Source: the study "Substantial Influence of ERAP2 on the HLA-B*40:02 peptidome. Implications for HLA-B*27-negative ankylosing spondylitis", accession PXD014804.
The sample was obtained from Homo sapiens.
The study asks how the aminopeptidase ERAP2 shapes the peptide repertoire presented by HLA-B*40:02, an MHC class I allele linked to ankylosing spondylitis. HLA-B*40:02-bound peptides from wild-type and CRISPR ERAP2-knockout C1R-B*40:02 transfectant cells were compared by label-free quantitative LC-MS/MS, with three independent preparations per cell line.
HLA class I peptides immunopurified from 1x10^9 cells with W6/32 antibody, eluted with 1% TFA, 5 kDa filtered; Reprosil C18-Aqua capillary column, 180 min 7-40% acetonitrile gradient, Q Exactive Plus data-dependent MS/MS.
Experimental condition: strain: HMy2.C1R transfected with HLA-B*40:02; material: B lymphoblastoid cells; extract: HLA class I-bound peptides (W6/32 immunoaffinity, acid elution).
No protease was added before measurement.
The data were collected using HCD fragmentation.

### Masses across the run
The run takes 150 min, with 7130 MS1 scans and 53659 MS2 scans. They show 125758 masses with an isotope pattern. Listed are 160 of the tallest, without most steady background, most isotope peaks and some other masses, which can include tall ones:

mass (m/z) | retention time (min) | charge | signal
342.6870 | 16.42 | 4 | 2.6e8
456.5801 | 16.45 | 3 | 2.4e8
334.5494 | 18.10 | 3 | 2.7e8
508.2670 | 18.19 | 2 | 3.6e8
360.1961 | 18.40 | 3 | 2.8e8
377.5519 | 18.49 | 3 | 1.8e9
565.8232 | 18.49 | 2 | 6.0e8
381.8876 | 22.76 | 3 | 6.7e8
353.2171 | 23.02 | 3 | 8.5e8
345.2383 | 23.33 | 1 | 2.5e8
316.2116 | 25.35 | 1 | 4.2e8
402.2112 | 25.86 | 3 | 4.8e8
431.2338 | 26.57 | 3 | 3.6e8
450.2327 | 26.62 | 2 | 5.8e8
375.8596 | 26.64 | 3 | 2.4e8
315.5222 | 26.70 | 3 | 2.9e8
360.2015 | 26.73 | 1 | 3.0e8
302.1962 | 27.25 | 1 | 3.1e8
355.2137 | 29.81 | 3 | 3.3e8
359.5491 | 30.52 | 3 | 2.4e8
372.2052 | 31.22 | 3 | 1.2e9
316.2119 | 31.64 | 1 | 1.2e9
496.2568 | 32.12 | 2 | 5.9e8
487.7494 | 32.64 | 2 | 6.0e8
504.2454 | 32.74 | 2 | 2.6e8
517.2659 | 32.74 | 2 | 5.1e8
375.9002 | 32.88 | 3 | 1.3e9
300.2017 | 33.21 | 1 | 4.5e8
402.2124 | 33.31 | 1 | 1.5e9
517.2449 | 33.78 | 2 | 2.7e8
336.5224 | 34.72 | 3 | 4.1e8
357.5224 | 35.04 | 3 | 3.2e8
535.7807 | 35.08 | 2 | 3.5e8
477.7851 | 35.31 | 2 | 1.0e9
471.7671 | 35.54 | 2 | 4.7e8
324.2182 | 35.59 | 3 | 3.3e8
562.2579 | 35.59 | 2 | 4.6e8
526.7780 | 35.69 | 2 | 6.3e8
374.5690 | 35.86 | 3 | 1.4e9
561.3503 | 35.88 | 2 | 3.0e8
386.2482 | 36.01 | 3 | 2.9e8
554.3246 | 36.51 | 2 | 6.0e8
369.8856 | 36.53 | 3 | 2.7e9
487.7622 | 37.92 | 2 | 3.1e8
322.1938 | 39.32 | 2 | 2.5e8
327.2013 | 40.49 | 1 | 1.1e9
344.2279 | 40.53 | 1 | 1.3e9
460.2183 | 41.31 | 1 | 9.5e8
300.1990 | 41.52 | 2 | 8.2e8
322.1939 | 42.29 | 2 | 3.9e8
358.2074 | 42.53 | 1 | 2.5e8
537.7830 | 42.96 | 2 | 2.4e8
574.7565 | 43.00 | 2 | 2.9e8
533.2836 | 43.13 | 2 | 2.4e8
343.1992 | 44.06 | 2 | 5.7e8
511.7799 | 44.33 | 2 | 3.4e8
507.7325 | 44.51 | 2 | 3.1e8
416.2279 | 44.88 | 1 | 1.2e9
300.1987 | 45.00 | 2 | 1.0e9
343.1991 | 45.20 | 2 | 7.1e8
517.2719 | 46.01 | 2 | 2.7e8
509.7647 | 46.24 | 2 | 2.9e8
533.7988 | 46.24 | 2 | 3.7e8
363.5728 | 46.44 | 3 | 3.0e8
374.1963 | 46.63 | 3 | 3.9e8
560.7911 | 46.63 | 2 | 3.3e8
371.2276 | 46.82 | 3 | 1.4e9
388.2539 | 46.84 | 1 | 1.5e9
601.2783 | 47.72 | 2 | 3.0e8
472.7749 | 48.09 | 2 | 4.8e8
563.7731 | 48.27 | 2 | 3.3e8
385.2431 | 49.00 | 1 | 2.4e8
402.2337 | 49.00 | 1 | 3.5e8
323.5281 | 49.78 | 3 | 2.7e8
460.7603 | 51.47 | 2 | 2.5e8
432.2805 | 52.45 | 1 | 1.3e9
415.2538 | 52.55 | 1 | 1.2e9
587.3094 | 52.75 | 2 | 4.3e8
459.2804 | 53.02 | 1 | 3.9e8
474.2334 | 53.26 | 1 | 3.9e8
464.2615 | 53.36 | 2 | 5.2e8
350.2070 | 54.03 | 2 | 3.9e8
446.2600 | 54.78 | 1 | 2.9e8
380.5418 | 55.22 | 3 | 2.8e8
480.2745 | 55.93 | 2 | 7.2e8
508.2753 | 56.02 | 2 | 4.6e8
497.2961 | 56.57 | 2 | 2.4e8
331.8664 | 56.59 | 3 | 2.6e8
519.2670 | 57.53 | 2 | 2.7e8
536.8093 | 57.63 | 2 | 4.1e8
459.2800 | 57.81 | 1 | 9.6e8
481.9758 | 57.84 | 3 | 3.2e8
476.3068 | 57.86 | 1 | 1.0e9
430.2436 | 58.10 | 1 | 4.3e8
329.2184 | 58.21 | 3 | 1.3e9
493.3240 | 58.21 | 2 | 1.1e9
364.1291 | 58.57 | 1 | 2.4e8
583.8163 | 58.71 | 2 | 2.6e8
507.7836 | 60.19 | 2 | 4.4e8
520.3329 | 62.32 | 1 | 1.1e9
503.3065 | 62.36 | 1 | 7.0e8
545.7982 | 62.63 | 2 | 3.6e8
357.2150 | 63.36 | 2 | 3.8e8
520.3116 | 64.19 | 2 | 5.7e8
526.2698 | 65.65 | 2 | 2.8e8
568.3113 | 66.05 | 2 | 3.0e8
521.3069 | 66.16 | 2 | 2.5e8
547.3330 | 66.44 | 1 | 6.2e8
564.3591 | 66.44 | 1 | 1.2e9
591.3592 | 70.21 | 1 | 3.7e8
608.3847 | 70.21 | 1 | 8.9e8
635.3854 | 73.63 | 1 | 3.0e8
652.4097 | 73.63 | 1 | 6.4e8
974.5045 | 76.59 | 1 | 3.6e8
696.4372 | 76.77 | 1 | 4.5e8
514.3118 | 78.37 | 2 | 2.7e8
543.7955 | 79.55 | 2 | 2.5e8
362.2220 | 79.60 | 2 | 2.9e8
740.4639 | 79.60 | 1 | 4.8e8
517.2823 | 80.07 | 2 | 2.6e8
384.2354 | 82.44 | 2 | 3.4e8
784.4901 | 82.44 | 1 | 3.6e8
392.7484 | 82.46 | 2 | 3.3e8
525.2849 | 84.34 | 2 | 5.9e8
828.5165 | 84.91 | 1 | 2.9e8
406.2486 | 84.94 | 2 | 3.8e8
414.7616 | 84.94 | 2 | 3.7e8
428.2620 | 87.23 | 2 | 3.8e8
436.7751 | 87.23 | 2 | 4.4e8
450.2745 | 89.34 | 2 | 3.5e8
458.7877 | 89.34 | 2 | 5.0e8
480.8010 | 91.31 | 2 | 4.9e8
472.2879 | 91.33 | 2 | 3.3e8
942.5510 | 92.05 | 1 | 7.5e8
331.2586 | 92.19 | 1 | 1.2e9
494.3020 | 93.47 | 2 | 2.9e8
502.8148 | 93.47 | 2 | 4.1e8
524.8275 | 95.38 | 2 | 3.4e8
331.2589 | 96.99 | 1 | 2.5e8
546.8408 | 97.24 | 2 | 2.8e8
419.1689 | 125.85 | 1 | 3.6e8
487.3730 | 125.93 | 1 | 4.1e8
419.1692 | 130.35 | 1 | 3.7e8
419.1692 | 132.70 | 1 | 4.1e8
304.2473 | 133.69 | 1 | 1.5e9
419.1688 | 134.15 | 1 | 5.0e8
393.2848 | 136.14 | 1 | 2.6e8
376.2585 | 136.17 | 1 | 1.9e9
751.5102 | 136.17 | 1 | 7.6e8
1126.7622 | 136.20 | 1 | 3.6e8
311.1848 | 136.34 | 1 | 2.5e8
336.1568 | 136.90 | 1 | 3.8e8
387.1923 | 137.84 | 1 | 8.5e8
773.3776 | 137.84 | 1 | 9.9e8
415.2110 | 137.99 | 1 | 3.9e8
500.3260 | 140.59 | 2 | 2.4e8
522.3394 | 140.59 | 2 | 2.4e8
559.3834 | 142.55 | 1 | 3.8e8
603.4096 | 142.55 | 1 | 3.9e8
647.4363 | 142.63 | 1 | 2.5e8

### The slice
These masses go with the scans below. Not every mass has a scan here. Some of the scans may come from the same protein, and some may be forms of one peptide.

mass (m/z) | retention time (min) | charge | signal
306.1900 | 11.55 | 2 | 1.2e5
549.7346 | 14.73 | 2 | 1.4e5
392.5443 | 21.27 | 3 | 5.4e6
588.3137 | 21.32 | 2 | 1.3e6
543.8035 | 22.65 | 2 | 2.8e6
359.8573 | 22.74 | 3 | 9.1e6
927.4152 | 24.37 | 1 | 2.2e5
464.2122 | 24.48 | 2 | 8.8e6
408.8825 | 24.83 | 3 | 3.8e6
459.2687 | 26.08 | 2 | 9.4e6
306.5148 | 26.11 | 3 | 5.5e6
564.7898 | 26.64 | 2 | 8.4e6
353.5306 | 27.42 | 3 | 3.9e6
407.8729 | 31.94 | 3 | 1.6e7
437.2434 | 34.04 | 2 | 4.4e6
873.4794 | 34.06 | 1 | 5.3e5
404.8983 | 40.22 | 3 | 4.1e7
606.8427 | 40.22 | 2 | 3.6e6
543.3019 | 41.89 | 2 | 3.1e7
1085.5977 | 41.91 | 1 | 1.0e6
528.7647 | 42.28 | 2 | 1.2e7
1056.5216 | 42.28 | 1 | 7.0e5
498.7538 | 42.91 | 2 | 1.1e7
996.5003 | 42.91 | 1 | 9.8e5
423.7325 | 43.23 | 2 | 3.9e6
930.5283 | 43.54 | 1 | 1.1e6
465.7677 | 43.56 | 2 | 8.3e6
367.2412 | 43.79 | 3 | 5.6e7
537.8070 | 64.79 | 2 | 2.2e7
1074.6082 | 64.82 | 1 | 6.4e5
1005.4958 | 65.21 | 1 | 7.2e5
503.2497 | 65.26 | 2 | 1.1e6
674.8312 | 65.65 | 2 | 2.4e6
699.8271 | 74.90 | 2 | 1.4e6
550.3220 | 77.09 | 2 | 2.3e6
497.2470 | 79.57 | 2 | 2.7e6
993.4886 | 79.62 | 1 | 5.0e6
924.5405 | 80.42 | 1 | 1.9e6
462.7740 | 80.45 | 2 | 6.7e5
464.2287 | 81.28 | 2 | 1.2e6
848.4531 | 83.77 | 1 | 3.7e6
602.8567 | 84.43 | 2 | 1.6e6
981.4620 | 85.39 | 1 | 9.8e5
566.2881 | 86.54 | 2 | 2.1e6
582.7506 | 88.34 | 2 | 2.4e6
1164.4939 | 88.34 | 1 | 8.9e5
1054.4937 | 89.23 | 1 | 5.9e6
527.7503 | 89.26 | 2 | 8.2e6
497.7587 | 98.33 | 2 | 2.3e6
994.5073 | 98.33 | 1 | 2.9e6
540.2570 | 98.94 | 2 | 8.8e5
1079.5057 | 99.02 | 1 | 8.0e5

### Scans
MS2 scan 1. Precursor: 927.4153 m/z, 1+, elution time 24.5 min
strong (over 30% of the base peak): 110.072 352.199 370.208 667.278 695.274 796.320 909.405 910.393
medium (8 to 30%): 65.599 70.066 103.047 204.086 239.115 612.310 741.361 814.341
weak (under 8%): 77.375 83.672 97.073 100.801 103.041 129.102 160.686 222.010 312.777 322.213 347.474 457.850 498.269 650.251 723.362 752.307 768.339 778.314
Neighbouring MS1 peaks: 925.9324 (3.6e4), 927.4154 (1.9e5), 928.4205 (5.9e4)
Assigned peaks:
mz,ion
110.072,Imm-H
239.115,int(HT)
352.199,y3-18
370.208,y3
498.269,y5
612.310,y6
667.278,a7
695.274,b7
741.361,y7
778.314,b8-18
796.320,b8
909.405,prec-18
910.393,prec-17
Peptide: GEENGAHTI, probability 99%
Protein: F-box-like/WD repeat-containing protein TBL1XR1 (TBL1XR1, Q9BZK7)

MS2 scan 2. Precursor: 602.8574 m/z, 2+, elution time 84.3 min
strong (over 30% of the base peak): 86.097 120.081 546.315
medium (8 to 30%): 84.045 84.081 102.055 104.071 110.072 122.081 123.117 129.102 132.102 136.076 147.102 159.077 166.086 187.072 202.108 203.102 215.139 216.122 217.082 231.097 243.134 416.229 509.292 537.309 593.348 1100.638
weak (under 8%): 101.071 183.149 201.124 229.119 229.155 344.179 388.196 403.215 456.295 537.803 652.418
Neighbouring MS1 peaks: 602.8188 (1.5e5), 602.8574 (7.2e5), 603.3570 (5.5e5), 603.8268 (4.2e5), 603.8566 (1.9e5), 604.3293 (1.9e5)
Assigned peaks:
mz,ion
84.045,Imm-E-18
86.097,Imm-L/I
102.055,Imm-E
132.102,y1
136.076,Imm-Y
537.309,b8^2
Peptide: REEYLLLRL, probability 40%
Protein: Ras GTPase-activating-like protein IQGAP1 (IQGAP1, P46940), if the peptide is right

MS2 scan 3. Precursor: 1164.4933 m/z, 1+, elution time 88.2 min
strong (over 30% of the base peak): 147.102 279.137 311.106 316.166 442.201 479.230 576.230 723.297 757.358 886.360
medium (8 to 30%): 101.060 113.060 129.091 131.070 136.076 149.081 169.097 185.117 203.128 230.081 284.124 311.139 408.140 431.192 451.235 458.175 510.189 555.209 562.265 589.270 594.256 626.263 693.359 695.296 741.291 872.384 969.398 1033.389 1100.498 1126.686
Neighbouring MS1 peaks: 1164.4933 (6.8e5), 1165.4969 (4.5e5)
Assigned peaks:
mz,ion
136.076,Imm-Y
169.097,int(PA)
279.137,y2
284.124,int(DPA)
311.106,int(YM[Oxidation])
311.139,int(FY)
316.166,int(PAF)
408.140,b3
431.192,int(DPAF)
442.201,y3
458.175,int(FYM[Oxidation])
479.230,int(PAFY)
576.230,b5
589.270,y4
626.263,int(PAFYM[Oxidation])
693.359,y6-64
723.297,b6
757.358,y6
872.384,y7
886.360,b7
969.398,b8-64
1033.389,b8
1100.498,prec-64
Peptide: YEDPAFYM[Oxidation]L, probability 99%
Protein: Interleukin-21 receptor (IL21R, Q9HBE5)

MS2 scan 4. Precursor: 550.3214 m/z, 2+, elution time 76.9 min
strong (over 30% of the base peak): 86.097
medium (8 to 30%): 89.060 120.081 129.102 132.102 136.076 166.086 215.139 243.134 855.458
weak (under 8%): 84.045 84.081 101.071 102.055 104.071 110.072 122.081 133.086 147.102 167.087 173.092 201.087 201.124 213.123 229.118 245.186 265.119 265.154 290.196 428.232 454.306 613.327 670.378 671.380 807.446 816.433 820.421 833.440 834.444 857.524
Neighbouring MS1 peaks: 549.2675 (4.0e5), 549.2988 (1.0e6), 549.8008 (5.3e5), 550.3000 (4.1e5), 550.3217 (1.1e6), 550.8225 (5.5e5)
Assigned peaks:
mz,ion
84.045,Imm-E-18
84.081,Imm-K-17
86.097,Imm-L/I
101.071,Imm-Q
102.055,Imm-E
132.102,y1
201.124,int(DL-28)
215.139,a2
229.118,int(DL)
243.134,b2
245.186,y2
428.232,b7^2
855.458,b7
Peptide: LEKQIQDLL, probability 75%
Protein: Transforming growth factor-beta receptor-associated protein 1 (TGFBRAP1, Q8WUH2), if the peptide is right

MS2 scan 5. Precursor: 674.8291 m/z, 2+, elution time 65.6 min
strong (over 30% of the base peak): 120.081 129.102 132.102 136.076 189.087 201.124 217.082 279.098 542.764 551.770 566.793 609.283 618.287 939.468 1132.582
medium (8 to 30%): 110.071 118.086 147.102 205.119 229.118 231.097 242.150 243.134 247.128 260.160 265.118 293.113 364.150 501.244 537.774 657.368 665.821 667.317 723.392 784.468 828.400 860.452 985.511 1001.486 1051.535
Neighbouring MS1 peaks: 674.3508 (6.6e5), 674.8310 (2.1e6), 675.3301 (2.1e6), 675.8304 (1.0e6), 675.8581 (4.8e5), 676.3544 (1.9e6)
Assigned peaks:
mz,ion
120.081,Imm-F
132.102,y1
136.076,Imm-Y
189.087,a2
217.082,b2
229.118,y2-18
247.128,y2
279.098,int(YD)
364.150,b3
542.764,b9-18^2
551.770,b9^2
566.793,y9^2
609.283,b10^2
665.821,prec-18^2
667.317,b5
939.468,b8
985.511,y8
1132.582,y9
Peptide: SEFFRSGKYDL, probability 99%
Protein: Alpha-enolase (ENO1, P06733)

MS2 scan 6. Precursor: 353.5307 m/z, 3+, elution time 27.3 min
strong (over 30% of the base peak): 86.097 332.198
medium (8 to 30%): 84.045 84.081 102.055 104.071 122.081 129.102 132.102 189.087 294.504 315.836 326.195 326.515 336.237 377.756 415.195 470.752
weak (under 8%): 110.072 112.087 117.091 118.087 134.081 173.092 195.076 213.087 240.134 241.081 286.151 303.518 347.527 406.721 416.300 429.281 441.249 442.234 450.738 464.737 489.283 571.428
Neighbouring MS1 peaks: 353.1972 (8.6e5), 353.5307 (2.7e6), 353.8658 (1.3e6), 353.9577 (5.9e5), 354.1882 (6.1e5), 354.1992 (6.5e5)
Assigned peaks:
mz,ion
84.045,a1
84.081,Imm-K-17
86.097,Imm-L/I
102.055,Imm-E
112.087,Imm-R-17
132.102,y1
213.087,a2
241.081,b2
332.198,prec-64^3
336.237,y5^2
347.527,prec-18^3
416.300,y3
Peptide: [Gln->pyro-Glu]-QEM[Oxidation]RVKRL, probability 95%
Protein: Mitotic spindle assembly checkpoint protein MAD1 (MAD1L1, Q9Y6D9)

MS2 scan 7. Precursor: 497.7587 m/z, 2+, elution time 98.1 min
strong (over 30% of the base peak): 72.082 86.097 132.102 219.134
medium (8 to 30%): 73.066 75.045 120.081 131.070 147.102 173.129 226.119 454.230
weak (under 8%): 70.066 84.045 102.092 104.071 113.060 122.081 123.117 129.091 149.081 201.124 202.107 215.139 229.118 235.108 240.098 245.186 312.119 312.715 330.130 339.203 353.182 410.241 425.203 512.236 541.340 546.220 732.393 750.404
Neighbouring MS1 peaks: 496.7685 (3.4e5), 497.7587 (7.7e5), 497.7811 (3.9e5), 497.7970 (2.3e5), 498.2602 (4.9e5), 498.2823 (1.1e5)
Assigned peaks:
mz,ion
72.082,Imm-V
84.045,Imm-E-18
86.097,Imm-L/I
120.081,Imm-F
132.102,y1
201.124,y2-18
219.134,y2
235.108,int(SF)
312.119,b3-18
330.130,b3
425.203,b4-18
512.236,b5-18
Peptide: EEALSFVSL, probability 90%
Protein: Tyrosine-protein kinase JAK1 (JAK1, P23458)

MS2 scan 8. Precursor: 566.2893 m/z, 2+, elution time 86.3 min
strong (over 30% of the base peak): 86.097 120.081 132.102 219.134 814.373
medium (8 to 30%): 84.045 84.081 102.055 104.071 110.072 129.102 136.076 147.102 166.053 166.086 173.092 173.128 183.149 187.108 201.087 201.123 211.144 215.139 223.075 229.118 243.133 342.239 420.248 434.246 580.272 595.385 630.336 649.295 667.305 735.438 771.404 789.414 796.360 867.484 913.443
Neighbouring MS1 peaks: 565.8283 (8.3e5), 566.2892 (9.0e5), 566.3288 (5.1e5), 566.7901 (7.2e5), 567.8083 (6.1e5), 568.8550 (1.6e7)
Assigned peaks:
mz,ion
84.045,Imm-E-18
86.097,Imm-L/I
102.055,Imm-E
110.072,Imm-H
120.081,Imm-F
132.102,y1
173.092,int(EA-28)
187.108,int(VS)
201.087,int(EA)
201.123,y2-18
219.134,y2
580.272,b5
649.295,b6-18
667.305,b6
796.360,b7-18
814.373,b7
913.443,b8
Peptide: HEEALSFVSL, probability 75%; DDIVHSFVSL, probability 25%
The fragments do not clearly separate these candidates.
Protein: Tyrosine-protein kinase JAK1 (JAK1, P23458), if the peptide is right

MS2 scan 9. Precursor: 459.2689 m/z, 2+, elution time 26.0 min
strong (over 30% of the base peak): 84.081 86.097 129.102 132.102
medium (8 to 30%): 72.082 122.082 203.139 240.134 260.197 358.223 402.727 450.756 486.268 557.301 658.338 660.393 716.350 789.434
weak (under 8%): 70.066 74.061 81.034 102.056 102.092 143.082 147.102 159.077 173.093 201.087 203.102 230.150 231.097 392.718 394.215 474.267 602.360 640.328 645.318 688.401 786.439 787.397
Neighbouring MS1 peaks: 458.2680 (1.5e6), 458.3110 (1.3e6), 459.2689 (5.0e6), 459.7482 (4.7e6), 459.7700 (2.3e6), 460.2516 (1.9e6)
Assigned peaks:
mz,ion
72.082,Imm-V
74.061,Imm-T
84.081,Imm-K-17
86.097,Imm-L/I
102.056,Imm-E
132.102,y1
230.150,a2
240.134,b2-18
260.197,y2
450.756,prec-17^2
557.301,b5
640.328,b6-18
658.338,b6
660.393,y6
786.439,b7
789.434,y7
Peptide: KEVEATKL, probability 99%
Protein: Trichoplein keratin filament-binding protein (TCHP, Q9BT92)

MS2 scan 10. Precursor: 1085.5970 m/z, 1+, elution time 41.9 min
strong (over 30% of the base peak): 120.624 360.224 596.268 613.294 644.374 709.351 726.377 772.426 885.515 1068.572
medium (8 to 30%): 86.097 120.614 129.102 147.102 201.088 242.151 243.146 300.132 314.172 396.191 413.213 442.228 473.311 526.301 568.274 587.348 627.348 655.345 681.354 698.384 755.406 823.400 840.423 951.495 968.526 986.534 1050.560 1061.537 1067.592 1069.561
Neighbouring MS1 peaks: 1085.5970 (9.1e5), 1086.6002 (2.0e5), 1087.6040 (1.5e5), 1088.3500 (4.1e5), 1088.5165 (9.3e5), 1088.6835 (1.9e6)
Assigned peaks:
mz,ion
86.097,Imm-L/I
201.088,b2
242.151,int(IQ)
243.146,int(NK)
300.132,int(QGN)
314.172,b3
360.224,y3
413.213,int(IQGN)
442.228,b4
473.311,y4
587.348,y5
596.268,b6-17
613.294,b6
627.348,y6-17
644.374,y6
698.384,a7
709.351,b7-17
726.377,b7
755.406,y7-17
772.426,y7
823.400,b8-17
840.423,b8
885.515,y8
951.495,b9-17
968.526,b9
1067.592,prec-18
1068.572,prec-17
Peptide: AEIQGNINKV, probability 99%
Protein: Ras GTPase-activating-like protein IQGAP1 (IQGAP1, P46940) (or a close relative)

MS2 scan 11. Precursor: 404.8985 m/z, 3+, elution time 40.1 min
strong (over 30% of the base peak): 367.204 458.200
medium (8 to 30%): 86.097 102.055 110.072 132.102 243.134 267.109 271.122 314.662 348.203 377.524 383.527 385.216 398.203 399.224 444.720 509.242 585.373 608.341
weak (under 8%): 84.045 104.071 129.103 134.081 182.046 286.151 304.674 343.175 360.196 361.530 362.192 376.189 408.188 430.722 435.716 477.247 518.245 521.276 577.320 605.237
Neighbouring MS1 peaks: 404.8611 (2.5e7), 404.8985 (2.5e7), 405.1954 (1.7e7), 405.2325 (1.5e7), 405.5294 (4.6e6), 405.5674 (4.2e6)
Assigned peaks:
mz,ion
84.045,Imm-E-18
86.097,Imm-L/I
102.055,Imm-E
132.102,y1
286.151,b2
314.662,b5^2
343.175,b3
399.224,prec-17^3
585.373,y5
Peptide: REGERPSLRL, probability 90%
Protein: Eukaryotic translation initiation factor 3 subunit M (EIF3M, Q7L2H7)
Likely co-fragmented peptide: REGDM[Oxidation]PIHEL (3+, m/z 404.86): y3 398.203, b4 458.200, b5 605.237, y5 608.341

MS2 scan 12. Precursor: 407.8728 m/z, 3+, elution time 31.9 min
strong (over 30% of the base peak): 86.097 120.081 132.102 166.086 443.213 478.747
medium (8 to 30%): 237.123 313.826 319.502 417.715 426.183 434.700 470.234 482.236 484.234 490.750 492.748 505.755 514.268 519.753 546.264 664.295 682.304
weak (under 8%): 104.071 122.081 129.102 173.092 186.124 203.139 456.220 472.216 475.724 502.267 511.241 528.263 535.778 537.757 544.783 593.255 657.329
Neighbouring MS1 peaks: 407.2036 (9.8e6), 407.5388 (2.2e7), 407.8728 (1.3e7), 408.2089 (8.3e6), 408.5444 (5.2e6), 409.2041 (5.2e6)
Assigned peaks: nothing assigned
Peptide: no peptide assigned

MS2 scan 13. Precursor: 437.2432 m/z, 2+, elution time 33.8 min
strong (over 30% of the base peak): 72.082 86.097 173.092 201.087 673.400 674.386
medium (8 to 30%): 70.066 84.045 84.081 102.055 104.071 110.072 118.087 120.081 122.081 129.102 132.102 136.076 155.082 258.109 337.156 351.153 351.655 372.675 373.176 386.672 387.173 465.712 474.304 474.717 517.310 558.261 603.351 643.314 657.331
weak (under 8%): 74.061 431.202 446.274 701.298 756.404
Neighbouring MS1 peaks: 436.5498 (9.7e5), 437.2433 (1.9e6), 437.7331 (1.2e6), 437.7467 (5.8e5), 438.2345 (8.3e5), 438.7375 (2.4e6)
Assigned peaks:
mz,ion
72.082,Imm-V
84.045,Imm-E-18
86.097,Imm-L/I
102.055,Imm-E
173.092,a2
201.087,b2
258.109,b3
446.274,y4
517.310,y5
673.400,y7
Peptide: AEGVALRSA, probability 99%
Protein: Centrosomal protein of 164 kDa (CEP164, Q9UPV0)

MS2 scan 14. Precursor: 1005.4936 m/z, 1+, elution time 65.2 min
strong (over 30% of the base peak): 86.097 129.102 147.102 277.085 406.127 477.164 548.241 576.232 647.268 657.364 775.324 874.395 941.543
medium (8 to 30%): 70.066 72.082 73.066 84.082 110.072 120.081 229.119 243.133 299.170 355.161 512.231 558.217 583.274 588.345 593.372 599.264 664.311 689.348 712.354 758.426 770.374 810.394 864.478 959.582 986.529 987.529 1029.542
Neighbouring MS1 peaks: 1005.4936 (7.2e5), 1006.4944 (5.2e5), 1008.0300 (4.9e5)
Assigned peaks:
mz,ion
72.082,Imm-V
86.097,Imm-L/I
277.085,b2
299.170,int(VAQ)
406.127,b3
477.164,b4
512.231,b5-64
548.241,a5
558.217,b5-18
576.232,b5
583.274,b6-64
647.268,b6
775.324,b7
810.394,b8-64
874.395,b8
Peptide: M[Oxidation]EEAVAQVL, probability 99%
Protein: Centrosomal protein of 164 kDa (CEP164, Q9UPV0)

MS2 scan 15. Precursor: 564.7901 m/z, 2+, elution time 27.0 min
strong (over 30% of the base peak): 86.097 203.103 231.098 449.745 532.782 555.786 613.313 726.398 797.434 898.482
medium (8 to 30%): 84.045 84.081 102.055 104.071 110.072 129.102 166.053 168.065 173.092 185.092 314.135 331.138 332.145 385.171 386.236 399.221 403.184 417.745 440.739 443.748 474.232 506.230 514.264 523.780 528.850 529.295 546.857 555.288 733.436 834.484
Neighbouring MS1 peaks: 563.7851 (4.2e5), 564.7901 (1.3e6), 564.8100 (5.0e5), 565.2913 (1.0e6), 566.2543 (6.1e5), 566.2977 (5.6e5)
Assigned peaks:
mz,ion
84.045,Imm-E-18
84.081,Imm-K-17
86.097,Imm-L/I
102.055,Imm-E
166.053,y1
173.092,int(TA)
203.103,a2
231.098,b2
314.135,b3-18
332.145,b3
385.171,b4-18
399.221,y6^2
403.184,b4
417.745,y7-64^2
440.739,y7-18^2
449.745,y7^2
514.264,y8^2
555.786,prec-18^2
613.313,y4
726.398,y5
733.436,y6-64
797.434,y6
834.484,y7-64
898.482,y7
Peptide: TETALYRKM[Oxidation], probability 99%
Protein: Peptidyl-prolyl cis-trans isomerase FKBP8 (FKBP8, Q14318)

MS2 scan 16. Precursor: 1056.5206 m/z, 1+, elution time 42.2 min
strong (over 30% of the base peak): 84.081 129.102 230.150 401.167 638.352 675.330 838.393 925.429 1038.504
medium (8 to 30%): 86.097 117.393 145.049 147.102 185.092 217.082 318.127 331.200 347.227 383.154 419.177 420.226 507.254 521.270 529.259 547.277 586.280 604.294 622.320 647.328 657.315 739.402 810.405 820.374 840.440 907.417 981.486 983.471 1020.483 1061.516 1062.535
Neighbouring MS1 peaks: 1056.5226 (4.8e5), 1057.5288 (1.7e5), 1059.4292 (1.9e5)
Assigned peaks:
mz,ion
84.081,Imm-K-17
86.097,Imm-L/I
217.082,b2
230.150,int(TK)
318.127,b3
331.200,int(TTK)
419.177,b4
420.226,int(KGAY)
529.259,b5-18
547.277,b5
586.280,b6-18
604.294,b6
638.352,y6
657.315,b7-18
675.330,b7
739.402,y7
820.374,b8-18
838.393,b8
840.440,y8
907.417,b9-18
925.429,b9
1038.504,prec-18
Peptide: SETTKGAYSL, probability 99%
Protein: Tyrosine-protein kinase Yes (YES1, P07947) (or a close relative)

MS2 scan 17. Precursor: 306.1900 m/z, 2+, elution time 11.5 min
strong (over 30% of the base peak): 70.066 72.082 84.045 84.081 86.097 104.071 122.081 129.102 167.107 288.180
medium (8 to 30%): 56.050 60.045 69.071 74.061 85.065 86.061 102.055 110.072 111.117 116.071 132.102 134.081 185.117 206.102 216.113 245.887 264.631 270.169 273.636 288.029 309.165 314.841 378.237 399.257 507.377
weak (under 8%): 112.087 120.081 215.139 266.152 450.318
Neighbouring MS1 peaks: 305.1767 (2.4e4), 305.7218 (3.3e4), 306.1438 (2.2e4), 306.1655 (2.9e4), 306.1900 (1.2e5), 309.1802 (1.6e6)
Assigned peaks: nothing assigned
Peptide: no confident match

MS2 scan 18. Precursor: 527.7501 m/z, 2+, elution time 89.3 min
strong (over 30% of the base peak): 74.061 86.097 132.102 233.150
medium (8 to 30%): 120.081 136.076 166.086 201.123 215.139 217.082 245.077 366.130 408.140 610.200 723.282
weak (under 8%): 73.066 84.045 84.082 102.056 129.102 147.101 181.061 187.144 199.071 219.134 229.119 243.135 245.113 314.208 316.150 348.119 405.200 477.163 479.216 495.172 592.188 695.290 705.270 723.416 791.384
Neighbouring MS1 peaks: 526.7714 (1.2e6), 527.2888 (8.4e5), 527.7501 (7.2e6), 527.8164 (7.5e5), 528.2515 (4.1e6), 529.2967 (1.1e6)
Assigned peaks:
mz,ion
74.061,Imm-T
84.045,Imm-E-18
86.097,Imm-L/I
102.056,Imm-E
132.102,y1
136.076,Imm-Y
201.123,int(VT)
215.139,y2-18
217.082,a2
229.119,int(DL)
233.150,y2
245.077,b2
314.208,y3-18
316.150,int(SDL)
348.119,int(YSD-18)
366.130,int(YSD)
408.140,b3
477.163,b4-18
479.216,int(YSDL)
495.172,b4
592.188,b5-18
610.200,b5
695.290,a6
705.270,b6-18
723.282,b6
Peptide: DEYSDLVTL, probability 99%
Protein: Ras GTPase-activating-like protein IQGAP1 (IQGAP1, P46940)

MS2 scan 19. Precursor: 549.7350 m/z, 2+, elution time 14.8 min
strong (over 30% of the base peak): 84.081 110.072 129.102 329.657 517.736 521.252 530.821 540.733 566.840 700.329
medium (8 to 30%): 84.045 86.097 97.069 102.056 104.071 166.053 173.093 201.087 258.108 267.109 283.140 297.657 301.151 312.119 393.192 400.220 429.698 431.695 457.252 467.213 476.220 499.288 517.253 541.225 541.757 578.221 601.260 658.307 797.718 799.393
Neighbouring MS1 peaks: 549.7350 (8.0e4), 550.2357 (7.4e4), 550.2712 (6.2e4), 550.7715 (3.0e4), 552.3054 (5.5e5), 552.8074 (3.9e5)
Assigned peaks:
mz,ion
84.045,a1
102.056,Imm-E
110.072,Imm-H
166.053,y1
173.093,y2-64
297.657,y5-64^2
312.119,b3
329.657,y5^2
393.192,y3
429.698,y7^2
431.695,b7^2
457.252,y4-64
467.213,b8^2
517.736,prec-64^2
521.252,y4
540.733,prec-18^2
541.225,prec-17^2
578.221,b5
658.307,y5
Peptide: [Gln->pyro-Glu]-QEAEHQRAM[Oxidation], probability 99%
Protein: Ras GTPase-activating-like protein IQGAP1 (IQGAP1, P46940)

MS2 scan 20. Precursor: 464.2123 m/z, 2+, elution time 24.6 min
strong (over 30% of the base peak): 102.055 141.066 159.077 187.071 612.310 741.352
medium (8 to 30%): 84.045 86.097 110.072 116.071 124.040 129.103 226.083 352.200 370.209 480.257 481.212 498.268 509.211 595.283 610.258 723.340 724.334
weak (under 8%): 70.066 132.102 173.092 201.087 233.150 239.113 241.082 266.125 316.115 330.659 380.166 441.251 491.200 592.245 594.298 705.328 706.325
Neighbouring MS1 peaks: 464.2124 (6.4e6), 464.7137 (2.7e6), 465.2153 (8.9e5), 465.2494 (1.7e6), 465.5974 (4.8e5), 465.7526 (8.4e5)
Same neutral mass as scan 1, in a different charge state and at about the same time. The peaks in common include that scan's y3, y5, y6 and y7.
Assigned peaks:
mz,ion
84.045,Imm-E-18
86.097,Imm-L/I
102.055,Imm-E
110.072,Imm-H
132.102,y1
159.077,a2
187.071,b2
233.150,y2
239.113,int(HT)
266.125,int(GAH)
316.115,b3
352.200,y3-18
370.209,y3
380.166,int(NGAH)
441.251,y4
480.257,y5-18
498.268,y5
594.298,y6-18
595.283,y6-17
612.310,y6
723.340,y7-18
741.352,y7
Peptide: GEENGAHTI, probability 99%
Protein: F-box-like/WD repeat-containing protein TBL1XR1 (TBL1XR1, Q9BZK7)

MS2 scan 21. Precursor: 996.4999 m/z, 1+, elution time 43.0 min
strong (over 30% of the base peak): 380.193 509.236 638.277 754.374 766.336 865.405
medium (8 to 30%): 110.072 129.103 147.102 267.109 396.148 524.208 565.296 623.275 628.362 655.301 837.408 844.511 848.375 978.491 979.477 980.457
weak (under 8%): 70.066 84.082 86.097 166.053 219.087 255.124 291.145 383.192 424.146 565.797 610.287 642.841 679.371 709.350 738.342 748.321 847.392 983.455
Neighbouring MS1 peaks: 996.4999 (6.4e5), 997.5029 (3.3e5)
Assigned peaks:
mz,ion
86.097,Imm-L/I
110.072,Imm-H
267.109,int(EH)
380.193,b3
396.148,int(EHE)
509.236,b4
524.208,int(HEEQ)
610.287,a5
638.277,b5
738.342,a6
748.321,b6-18
754.374,y6
766.336,b6
837.408,a7
847.392,b7-18
848.375,b7-17
865.405,b7
978.491,prec-18
979.477,prec-17
Peptide: LEHEEQVL, probability 99%
Protein: Nuclear pore complex protein Nup133 (NUP133, Q8WUM0)

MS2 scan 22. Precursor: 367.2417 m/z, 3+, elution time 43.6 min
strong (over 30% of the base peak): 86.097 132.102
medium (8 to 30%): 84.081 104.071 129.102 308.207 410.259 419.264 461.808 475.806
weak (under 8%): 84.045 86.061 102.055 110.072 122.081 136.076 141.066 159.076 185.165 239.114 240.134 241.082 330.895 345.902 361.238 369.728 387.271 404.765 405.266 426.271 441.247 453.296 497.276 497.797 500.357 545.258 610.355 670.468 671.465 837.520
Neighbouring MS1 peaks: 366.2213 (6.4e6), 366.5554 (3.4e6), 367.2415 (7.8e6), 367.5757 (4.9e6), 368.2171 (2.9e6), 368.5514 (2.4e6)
Assigned peaks:
mz,ion
84.045,Imm-E-18
84.081,Imm-K-17
86.097,Imm-L/I
102.055,a1
132.102,y1
241.082,b2-18
361.238,prec-18^3
369.728,b6-18^2
419.264,b7-18^2
475.806,b8-18^2
497.276,b4-18
610.355,b5-18
837.520,b7-18
Peptide: EEKKIKVIL, probability 60%
Protein: Tyrosine-protein kinase JAK1 (JAK1, P23458), if the peptide is right

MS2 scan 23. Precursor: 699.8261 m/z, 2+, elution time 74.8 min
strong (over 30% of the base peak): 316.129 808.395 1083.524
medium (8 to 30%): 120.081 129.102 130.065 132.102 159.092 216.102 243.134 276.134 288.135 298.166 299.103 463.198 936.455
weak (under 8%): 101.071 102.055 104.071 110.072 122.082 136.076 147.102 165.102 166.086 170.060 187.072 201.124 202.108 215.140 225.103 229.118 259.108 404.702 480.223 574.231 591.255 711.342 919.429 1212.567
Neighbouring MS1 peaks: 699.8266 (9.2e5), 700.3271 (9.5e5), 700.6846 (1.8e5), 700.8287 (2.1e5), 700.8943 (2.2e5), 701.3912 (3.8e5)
Assigned peaks:
mz,ion
101.071,Imm-Q
102.055,Imm-E
120.081,Imm-F
159.092,Imm-W
166.086,y1
276.134,int(FQ)
288.135,a2
316.129,b2
404.702,y7^2
463.198,b3
574.231,b4-17
591.255,b4
711.342,y6
808.395,y7
919.429,y8-17
936.455,y8
1083.524,y9
1212.567,y10
Peptide: WEFQPSNRTSF, probability 99%
Protein: Tyrosine-protein kinase JAK1 (JAK1, P23458)

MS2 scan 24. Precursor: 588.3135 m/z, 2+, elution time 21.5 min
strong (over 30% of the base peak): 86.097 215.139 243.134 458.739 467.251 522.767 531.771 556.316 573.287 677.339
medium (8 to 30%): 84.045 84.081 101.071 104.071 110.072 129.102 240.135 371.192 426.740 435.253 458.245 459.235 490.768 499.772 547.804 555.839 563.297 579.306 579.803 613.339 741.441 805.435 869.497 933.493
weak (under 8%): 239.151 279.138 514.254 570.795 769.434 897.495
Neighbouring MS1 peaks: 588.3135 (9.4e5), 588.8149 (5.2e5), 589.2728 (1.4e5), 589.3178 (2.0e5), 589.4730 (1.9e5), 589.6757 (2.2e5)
Assigned peaks:
mz,ion
84.045,Imm-E-18
84.081,Imm-K-17
86.097,Imm-L/I
101.071,Imm-Q
215.139,a2
243.134,b2
279.138,y2
371.192,b3
435.253,y7-64^2
458.739,y7-17^2
467.251,y7^2
499.772,y8-64^2
514.254,b8-17^2
522.767,b8^2
531.771,y8^2
556.316,prec-64^2
563.297,y4
579.306,prec-18^2
579.803,prec-17^2
613.339,y5-64
677.339,y5
741.441,a6
769.434,b6
805.435,y6
869.497,a7
897.495,b7
933.493,y7
Peptide: LEQKNRQM[Oxidation]L, probability 99%
Protein: Centrosomal protein of 164 kDa (CEP164, Q9UPV0)

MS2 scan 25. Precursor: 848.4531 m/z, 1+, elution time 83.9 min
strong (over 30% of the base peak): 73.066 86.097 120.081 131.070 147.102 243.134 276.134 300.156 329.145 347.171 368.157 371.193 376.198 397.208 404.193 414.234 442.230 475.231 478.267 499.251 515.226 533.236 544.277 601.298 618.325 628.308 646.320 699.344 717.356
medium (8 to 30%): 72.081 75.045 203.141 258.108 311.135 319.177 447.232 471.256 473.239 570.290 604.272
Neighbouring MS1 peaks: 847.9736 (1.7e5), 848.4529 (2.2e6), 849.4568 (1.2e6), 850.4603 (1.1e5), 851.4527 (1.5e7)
Assigned peaks:
mz,ion
86.097,Imm-L/I
120.081,Imm-F
203.141,y2
243.134,b2
258.108,int(EGA)
276.134,int(AGF)
300.156,b3
329.145,int(EGAA)
347.171,int(AAGF)
371.193,b4
414.234,a5
442.230,b5
471.256,a6
478.267,y5
499.251,b6
618.325,a7
628.308,b7-18
646.320,b7
699.344,b8-18
717.356,b8
Peptide: LEGAAGFAL, probability 99%
Protein: Homeobox protein HMX3 (HMX3, A6NHT5)

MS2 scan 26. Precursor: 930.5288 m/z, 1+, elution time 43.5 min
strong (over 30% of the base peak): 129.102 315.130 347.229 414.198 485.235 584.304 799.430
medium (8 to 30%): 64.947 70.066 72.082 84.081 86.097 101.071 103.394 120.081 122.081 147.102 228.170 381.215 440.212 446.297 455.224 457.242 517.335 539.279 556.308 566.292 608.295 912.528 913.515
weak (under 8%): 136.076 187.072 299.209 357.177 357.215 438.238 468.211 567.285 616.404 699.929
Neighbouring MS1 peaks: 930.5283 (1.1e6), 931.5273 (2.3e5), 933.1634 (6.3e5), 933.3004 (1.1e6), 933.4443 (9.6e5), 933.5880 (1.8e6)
Assigned peaks:
mz,ion
72.082,Imm-V
84.081,Imm-K-17
86.097,Imm-L/I
101.071,Imm-Q
187.072,b2
228.170,int(VK)
299.209,int(AVK)
315.130,b3
347.229,y3
357.177,int(EQV)
414.198,b4
446.297,y4
457.242,a5
468.211,b5-17
485.235,b5
517.335,y5
556.308,a6
566.292,b6-18
584.304,b6
616.404,y6
799.430,b8
Peptide: GEQVAVKSL, probability 99%
Protein: Tyrosine-protein kinase JAK1 (JAK1, P23458)

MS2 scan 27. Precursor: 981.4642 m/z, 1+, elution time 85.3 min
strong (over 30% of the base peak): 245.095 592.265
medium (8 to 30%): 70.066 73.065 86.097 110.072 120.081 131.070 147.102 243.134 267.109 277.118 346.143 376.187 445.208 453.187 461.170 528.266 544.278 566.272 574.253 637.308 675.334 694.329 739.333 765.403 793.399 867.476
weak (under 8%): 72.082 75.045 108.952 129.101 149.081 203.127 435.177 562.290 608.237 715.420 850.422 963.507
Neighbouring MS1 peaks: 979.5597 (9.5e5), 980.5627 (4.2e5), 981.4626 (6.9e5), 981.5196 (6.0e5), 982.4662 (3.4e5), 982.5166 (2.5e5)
Assigned peaks:
mz,ion
70.066,Imm-P
86.097,Imm-L/I
120.081,Imm-F
243.134,b2
346.143,int(PM[Oxidation]T)
461.170,int(PM[Oxidation]TD)
528.266,y5-64
574.253,y5-18
592.265,y5
675.334,y6-64
739.333,y6
Peptide: LEFPM[Oxidation]TDL, probability 85%; VMDDLFEI, probability 10%
The fragments do not clearly separate these candidates.
Protein: Target of Myb1 membrane trafficking protein (TOM1, O60784)

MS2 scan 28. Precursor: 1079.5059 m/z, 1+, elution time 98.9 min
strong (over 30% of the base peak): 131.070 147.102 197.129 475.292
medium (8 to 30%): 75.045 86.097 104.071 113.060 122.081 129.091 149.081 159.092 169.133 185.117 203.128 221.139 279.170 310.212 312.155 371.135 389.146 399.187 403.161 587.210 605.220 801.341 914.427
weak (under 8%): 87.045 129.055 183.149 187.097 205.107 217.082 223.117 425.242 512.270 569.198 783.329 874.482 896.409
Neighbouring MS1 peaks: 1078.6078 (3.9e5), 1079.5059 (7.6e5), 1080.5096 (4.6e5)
Assigned peaks:
mz,ion
86.097,Imm-L/I
159.092,Imm-W
217.082,b2
279.170,y2
310.212,int(PVI)
312.155,int(DPV)
371.135,int(WSD-18)
389.146,int(WSD)
399.187,int(SDPV)
403.161,b3
425.242,int(DPVI)
475.292,y4
587.210,b5-18
605.220,b5
783.329,b7-18
801.341,b7
896.409,b8-18
914.427,b8
Peptide: SEWSDPVIF, probability 99%
Protein: Interleukin-21 receptor (IL21R, Q9HBE5)

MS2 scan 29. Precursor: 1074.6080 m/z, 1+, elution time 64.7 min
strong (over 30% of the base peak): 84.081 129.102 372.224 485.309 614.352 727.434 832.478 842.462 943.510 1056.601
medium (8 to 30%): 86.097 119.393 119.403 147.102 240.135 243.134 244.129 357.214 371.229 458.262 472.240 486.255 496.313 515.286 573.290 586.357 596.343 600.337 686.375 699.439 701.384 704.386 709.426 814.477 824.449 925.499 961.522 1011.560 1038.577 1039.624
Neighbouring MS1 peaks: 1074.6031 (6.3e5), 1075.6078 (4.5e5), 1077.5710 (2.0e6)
Assigned peaks:
mz,ion
84.081,Imm-K-17
86.097,Imm-L/I
243.134,b2
244.129,int(SGV)
357.214,int(SGVL)
371.229,b3
372.224,int(KSGV)
458.262,b4
515.286,b5
586.357,a6
596.343,b6-18
614.352,b6
686.375,y7-18
699.439,a7
704.386,y7
709.426,b7-18
727.434,b7
824.449,b8-18
832.478,y8
842.462,b8
925.499,b9-18
943.510,b9
961.522,y9
1056.601,prec-18
Peptide: LEKSGVLDTL, probability 99%
Protein: c-Myc-binding protein (MYCBP, Q99417)

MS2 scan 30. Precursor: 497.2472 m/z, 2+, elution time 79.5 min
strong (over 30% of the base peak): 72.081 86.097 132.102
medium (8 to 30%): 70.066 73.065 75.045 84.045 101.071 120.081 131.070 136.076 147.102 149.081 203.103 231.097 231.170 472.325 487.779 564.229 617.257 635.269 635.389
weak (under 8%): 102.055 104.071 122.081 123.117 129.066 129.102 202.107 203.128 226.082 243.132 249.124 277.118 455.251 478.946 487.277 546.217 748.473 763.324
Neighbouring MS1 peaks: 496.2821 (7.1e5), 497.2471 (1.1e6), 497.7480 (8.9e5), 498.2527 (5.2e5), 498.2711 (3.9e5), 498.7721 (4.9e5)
Assigned peaks:
mz,ion
72.081,Imm-V
84.045,Imm-E-18
86.097,Imm-L/I
101.071,Imm-Q
102.055,Imm-E
120.081,Imm-F
132.102,y1
203.103,a2
231.097,b2
231.170,y2
249.124,int(EF-28)
277.118,int(EF)
546.217,b5-18
564.229,b5
617.257,b6-18
635.269,b6
763.324,b7
Peptide: TEFDAAQVL, probability 99%
Protein: Transforming growth factor-beta receptor-associated protein 1 (TGFBRAP1, Q8WUH2)

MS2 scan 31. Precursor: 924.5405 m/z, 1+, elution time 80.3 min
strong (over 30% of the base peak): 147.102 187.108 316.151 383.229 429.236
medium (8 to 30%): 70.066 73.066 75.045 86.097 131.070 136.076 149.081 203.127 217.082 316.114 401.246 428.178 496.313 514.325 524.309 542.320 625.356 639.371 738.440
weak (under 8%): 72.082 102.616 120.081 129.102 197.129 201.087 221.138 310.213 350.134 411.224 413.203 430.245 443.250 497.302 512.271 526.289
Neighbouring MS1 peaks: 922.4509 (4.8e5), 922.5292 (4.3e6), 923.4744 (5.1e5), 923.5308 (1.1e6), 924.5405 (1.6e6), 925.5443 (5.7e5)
Assigned peaks:
mz,ion
70.066,Imm-P
72.082,Imm-V
86.097,Imm-L/I
187.108,y2
197.129,int(PV)
217.082,b2
310.213,int(LPV)
316.151,b3
383.229,y4
411.224,b4-18
429.236,b4
496.313,y5
514.325,a5
524.309,b5-18
542.320,b5
639.371,b6
738.440,b7
Peptide: SEVILPVPA, probability 98%
Protein: Alpha-enolase (ENO1, P06733)

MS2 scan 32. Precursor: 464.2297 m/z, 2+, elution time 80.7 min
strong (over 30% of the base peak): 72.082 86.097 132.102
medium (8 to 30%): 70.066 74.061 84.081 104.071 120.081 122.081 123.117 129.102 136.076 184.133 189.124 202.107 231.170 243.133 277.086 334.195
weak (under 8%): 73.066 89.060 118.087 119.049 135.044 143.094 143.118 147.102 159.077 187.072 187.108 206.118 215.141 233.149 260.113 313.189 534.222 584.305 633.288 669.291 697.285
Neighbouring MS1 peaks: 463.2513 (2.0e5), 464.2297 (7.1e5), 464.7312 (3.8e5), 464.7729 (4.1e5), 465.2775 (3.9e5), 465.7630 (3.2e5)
Assigned peaks:
mz,ion
72.082,Imm-V
86.097,Imm-L/I
132.102,y1
136.076,Imm-Y
231.170,y2
277.086,b2
534.222,b5
633.288,b6-64
669.291,a6
697.285,b6
Peptide: M[Oxidation]ESLGYVL, probability 90%
Protein: Casein kinase I isoform alpha (CSNK1A1, P48729)

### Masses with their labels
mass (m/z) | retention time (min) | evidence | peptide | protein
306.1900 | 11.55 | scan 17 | no label | -
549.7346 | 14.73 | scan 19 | [Gln->pyro-Glu]-QEAEHQRAM[Oxidation] | IQGAP1
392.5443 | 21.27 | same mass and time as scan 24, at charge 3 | LEQKNRQM[Oxidation]L | CEP164
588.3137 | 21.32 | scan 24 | LEQKNRQM[Oxidation]L | CEP164
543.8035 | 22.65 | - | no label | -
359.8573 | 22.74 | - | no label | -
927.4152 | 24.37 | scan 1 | GEENGAHTI | TBL1XR1
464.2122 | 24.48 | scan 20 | GEENGAHTI | TBL1XR1
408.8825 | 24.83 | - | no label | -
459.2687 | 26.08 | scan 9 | KEVEATKL | TCHP
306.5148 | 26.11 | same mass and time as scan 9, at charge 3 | KEVEATKL | TCHP
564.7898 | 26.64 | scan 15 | TETALYRKM[Oxidation] | FKBP8
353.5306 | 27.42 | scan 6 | [Gln->pyro-Glu]-QEM[Oxidation]RVKRL | MAD1L1
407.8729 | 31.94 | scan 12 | no label | -
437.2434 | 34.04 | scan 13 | AEGVALRSA | CEP164
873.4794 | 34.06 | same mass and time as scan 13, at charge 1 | AEGVALRSA | CEP164
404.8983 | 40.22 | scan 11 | REGERPSLRL | EIF3M
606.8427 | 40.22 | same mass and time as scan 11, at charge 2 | REGERPSLRL | EIF3M
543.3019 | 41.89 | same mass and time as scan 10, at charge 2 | AEIQGNINKV | IQGAP1 (or a close relative)
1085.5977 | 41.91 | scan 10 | AEIQGNINKV | IQGAP1 (or a close relative)
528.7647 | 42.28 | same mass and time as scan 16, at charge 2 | SETTKGAYSL | YES1 (or a close relative)
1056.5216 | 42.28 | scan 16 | SETTKGAYSL | YES1 (or a close relative)
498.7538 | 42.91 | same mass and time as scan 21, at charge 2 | LEHEEQVL | NUP133
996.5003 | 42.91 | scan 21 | LEHEEQVL | NUP133
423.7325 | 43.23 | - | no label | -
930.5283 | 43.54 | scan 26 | GEQVAVKSL | JAK1
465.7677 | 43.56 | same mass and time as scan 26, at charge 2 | GEQVAVKSL | JAK1
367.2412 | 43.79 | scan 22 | EEKKIKVIL (uncertain) | JAK1, if the peptide is right
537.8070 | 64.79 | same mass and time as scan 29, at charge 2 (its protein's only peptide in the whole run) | LEKSGVLDTL | MYCBP (rests on one peptide)
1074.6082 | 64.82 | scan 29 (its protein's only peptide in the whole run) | LEKSGVLDTL | MYCBP (rests on one peptide)
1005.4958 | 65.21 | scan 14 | M[Oxidation]EEAVAQVL | CEP164
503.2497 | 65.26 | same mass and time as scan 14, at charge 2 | M[Oxidation]EEAVAQVL | CEP164
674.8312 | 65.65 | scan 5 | SEFFRSGKYDL | ENO1
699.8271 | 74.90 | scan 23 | WEFQPSNRTSF | JAK1
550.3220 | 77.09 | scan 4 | LEKQIQDLL (uncertain) | TGFBRAP1, if the peptide is right
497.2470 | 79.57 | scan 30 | TEFDAAQVL | TGFBRAP1
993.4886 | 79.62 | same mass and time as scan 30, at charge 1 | TEFDAAQVL | TGFBRAP1
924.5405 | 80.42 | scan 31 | SEVILPVPA | ENO1
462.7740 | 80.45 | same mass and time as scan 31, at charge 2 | SEVILPVPA | ENO1
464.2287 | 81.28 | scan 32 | M[Oxidation]ESLGYVL | CSNK1A1
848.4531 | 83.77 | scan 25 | LEGAAGFAL | HMX3
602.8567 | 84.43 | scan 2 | REEYLLLRL (only a guess) | IQGAP1, if the peptide is right
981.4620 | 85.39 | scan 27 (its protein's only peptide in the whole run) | LEFPM[Oxidation]TDL | TOM1 (rests on one peptide)
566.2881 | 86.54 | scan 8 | HEEALSFVSL (uncertain) | JAK1, if the peptide is right
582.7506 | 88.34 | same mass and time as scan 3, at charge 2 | YEDPAFYM[Oxidation]L | IL21R
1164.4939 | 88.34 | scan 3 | YEDPAFYM[Oxidation]L | IL21R
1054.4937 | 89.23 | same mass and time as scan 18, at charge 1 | DEYSDLVTL | IQGAP1
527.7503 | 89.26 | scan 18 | DEYSDLVTL | IQGAP1
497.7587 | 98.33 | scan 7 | EEALSFVSL | JAK1
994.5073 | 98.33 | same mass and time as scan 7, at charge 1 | EEALSFVSL | JAK1
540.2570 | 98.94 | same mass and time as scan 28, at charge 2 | SEWSDPVIF | IL21R
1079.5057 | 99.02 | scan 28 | SEWSDPVIF | IL21R

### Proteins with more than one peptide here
- Scans 3 and 28: 2 peptides of Interleukin-21 receptor (IL21R, Q9HBE5). These scans cover residues 142-150 and 215-223 of its 538 residues.
- Scans 5 and 31: 2 peptides of Alpha-enolase (ENO1, P06733). These scans cover residues 141-149 and 249-259 of its 434 residues.
- Scans 7, 23 and 26: 3 peptides of Tyrosine-protein kinase JAK1 (JAK1, P23458). These scans cover residues 400-408, 902-910 and 1132-1142 of its 1154 residues. Scans 8 and 22 may belong here too.
- Scans 10, 18 and 19: 3 peptides of Ras GTPase-activating-like protein IQGAP1 (IQGAP1, P46940). These scans cover residues 294-303, 1282-1290 and 1416-1424 of its 1657 residues. 1 of the peptides could also come from a close relative. Scan 2 may belong here too.
- Scans 13, 14 and 24: 3 peptides of Centrosomal protein of 164 kDa (CEP164, Q9UPV0). These scans cover residues 595-603, 714-722 and 1105-1113 of its 1460 residues.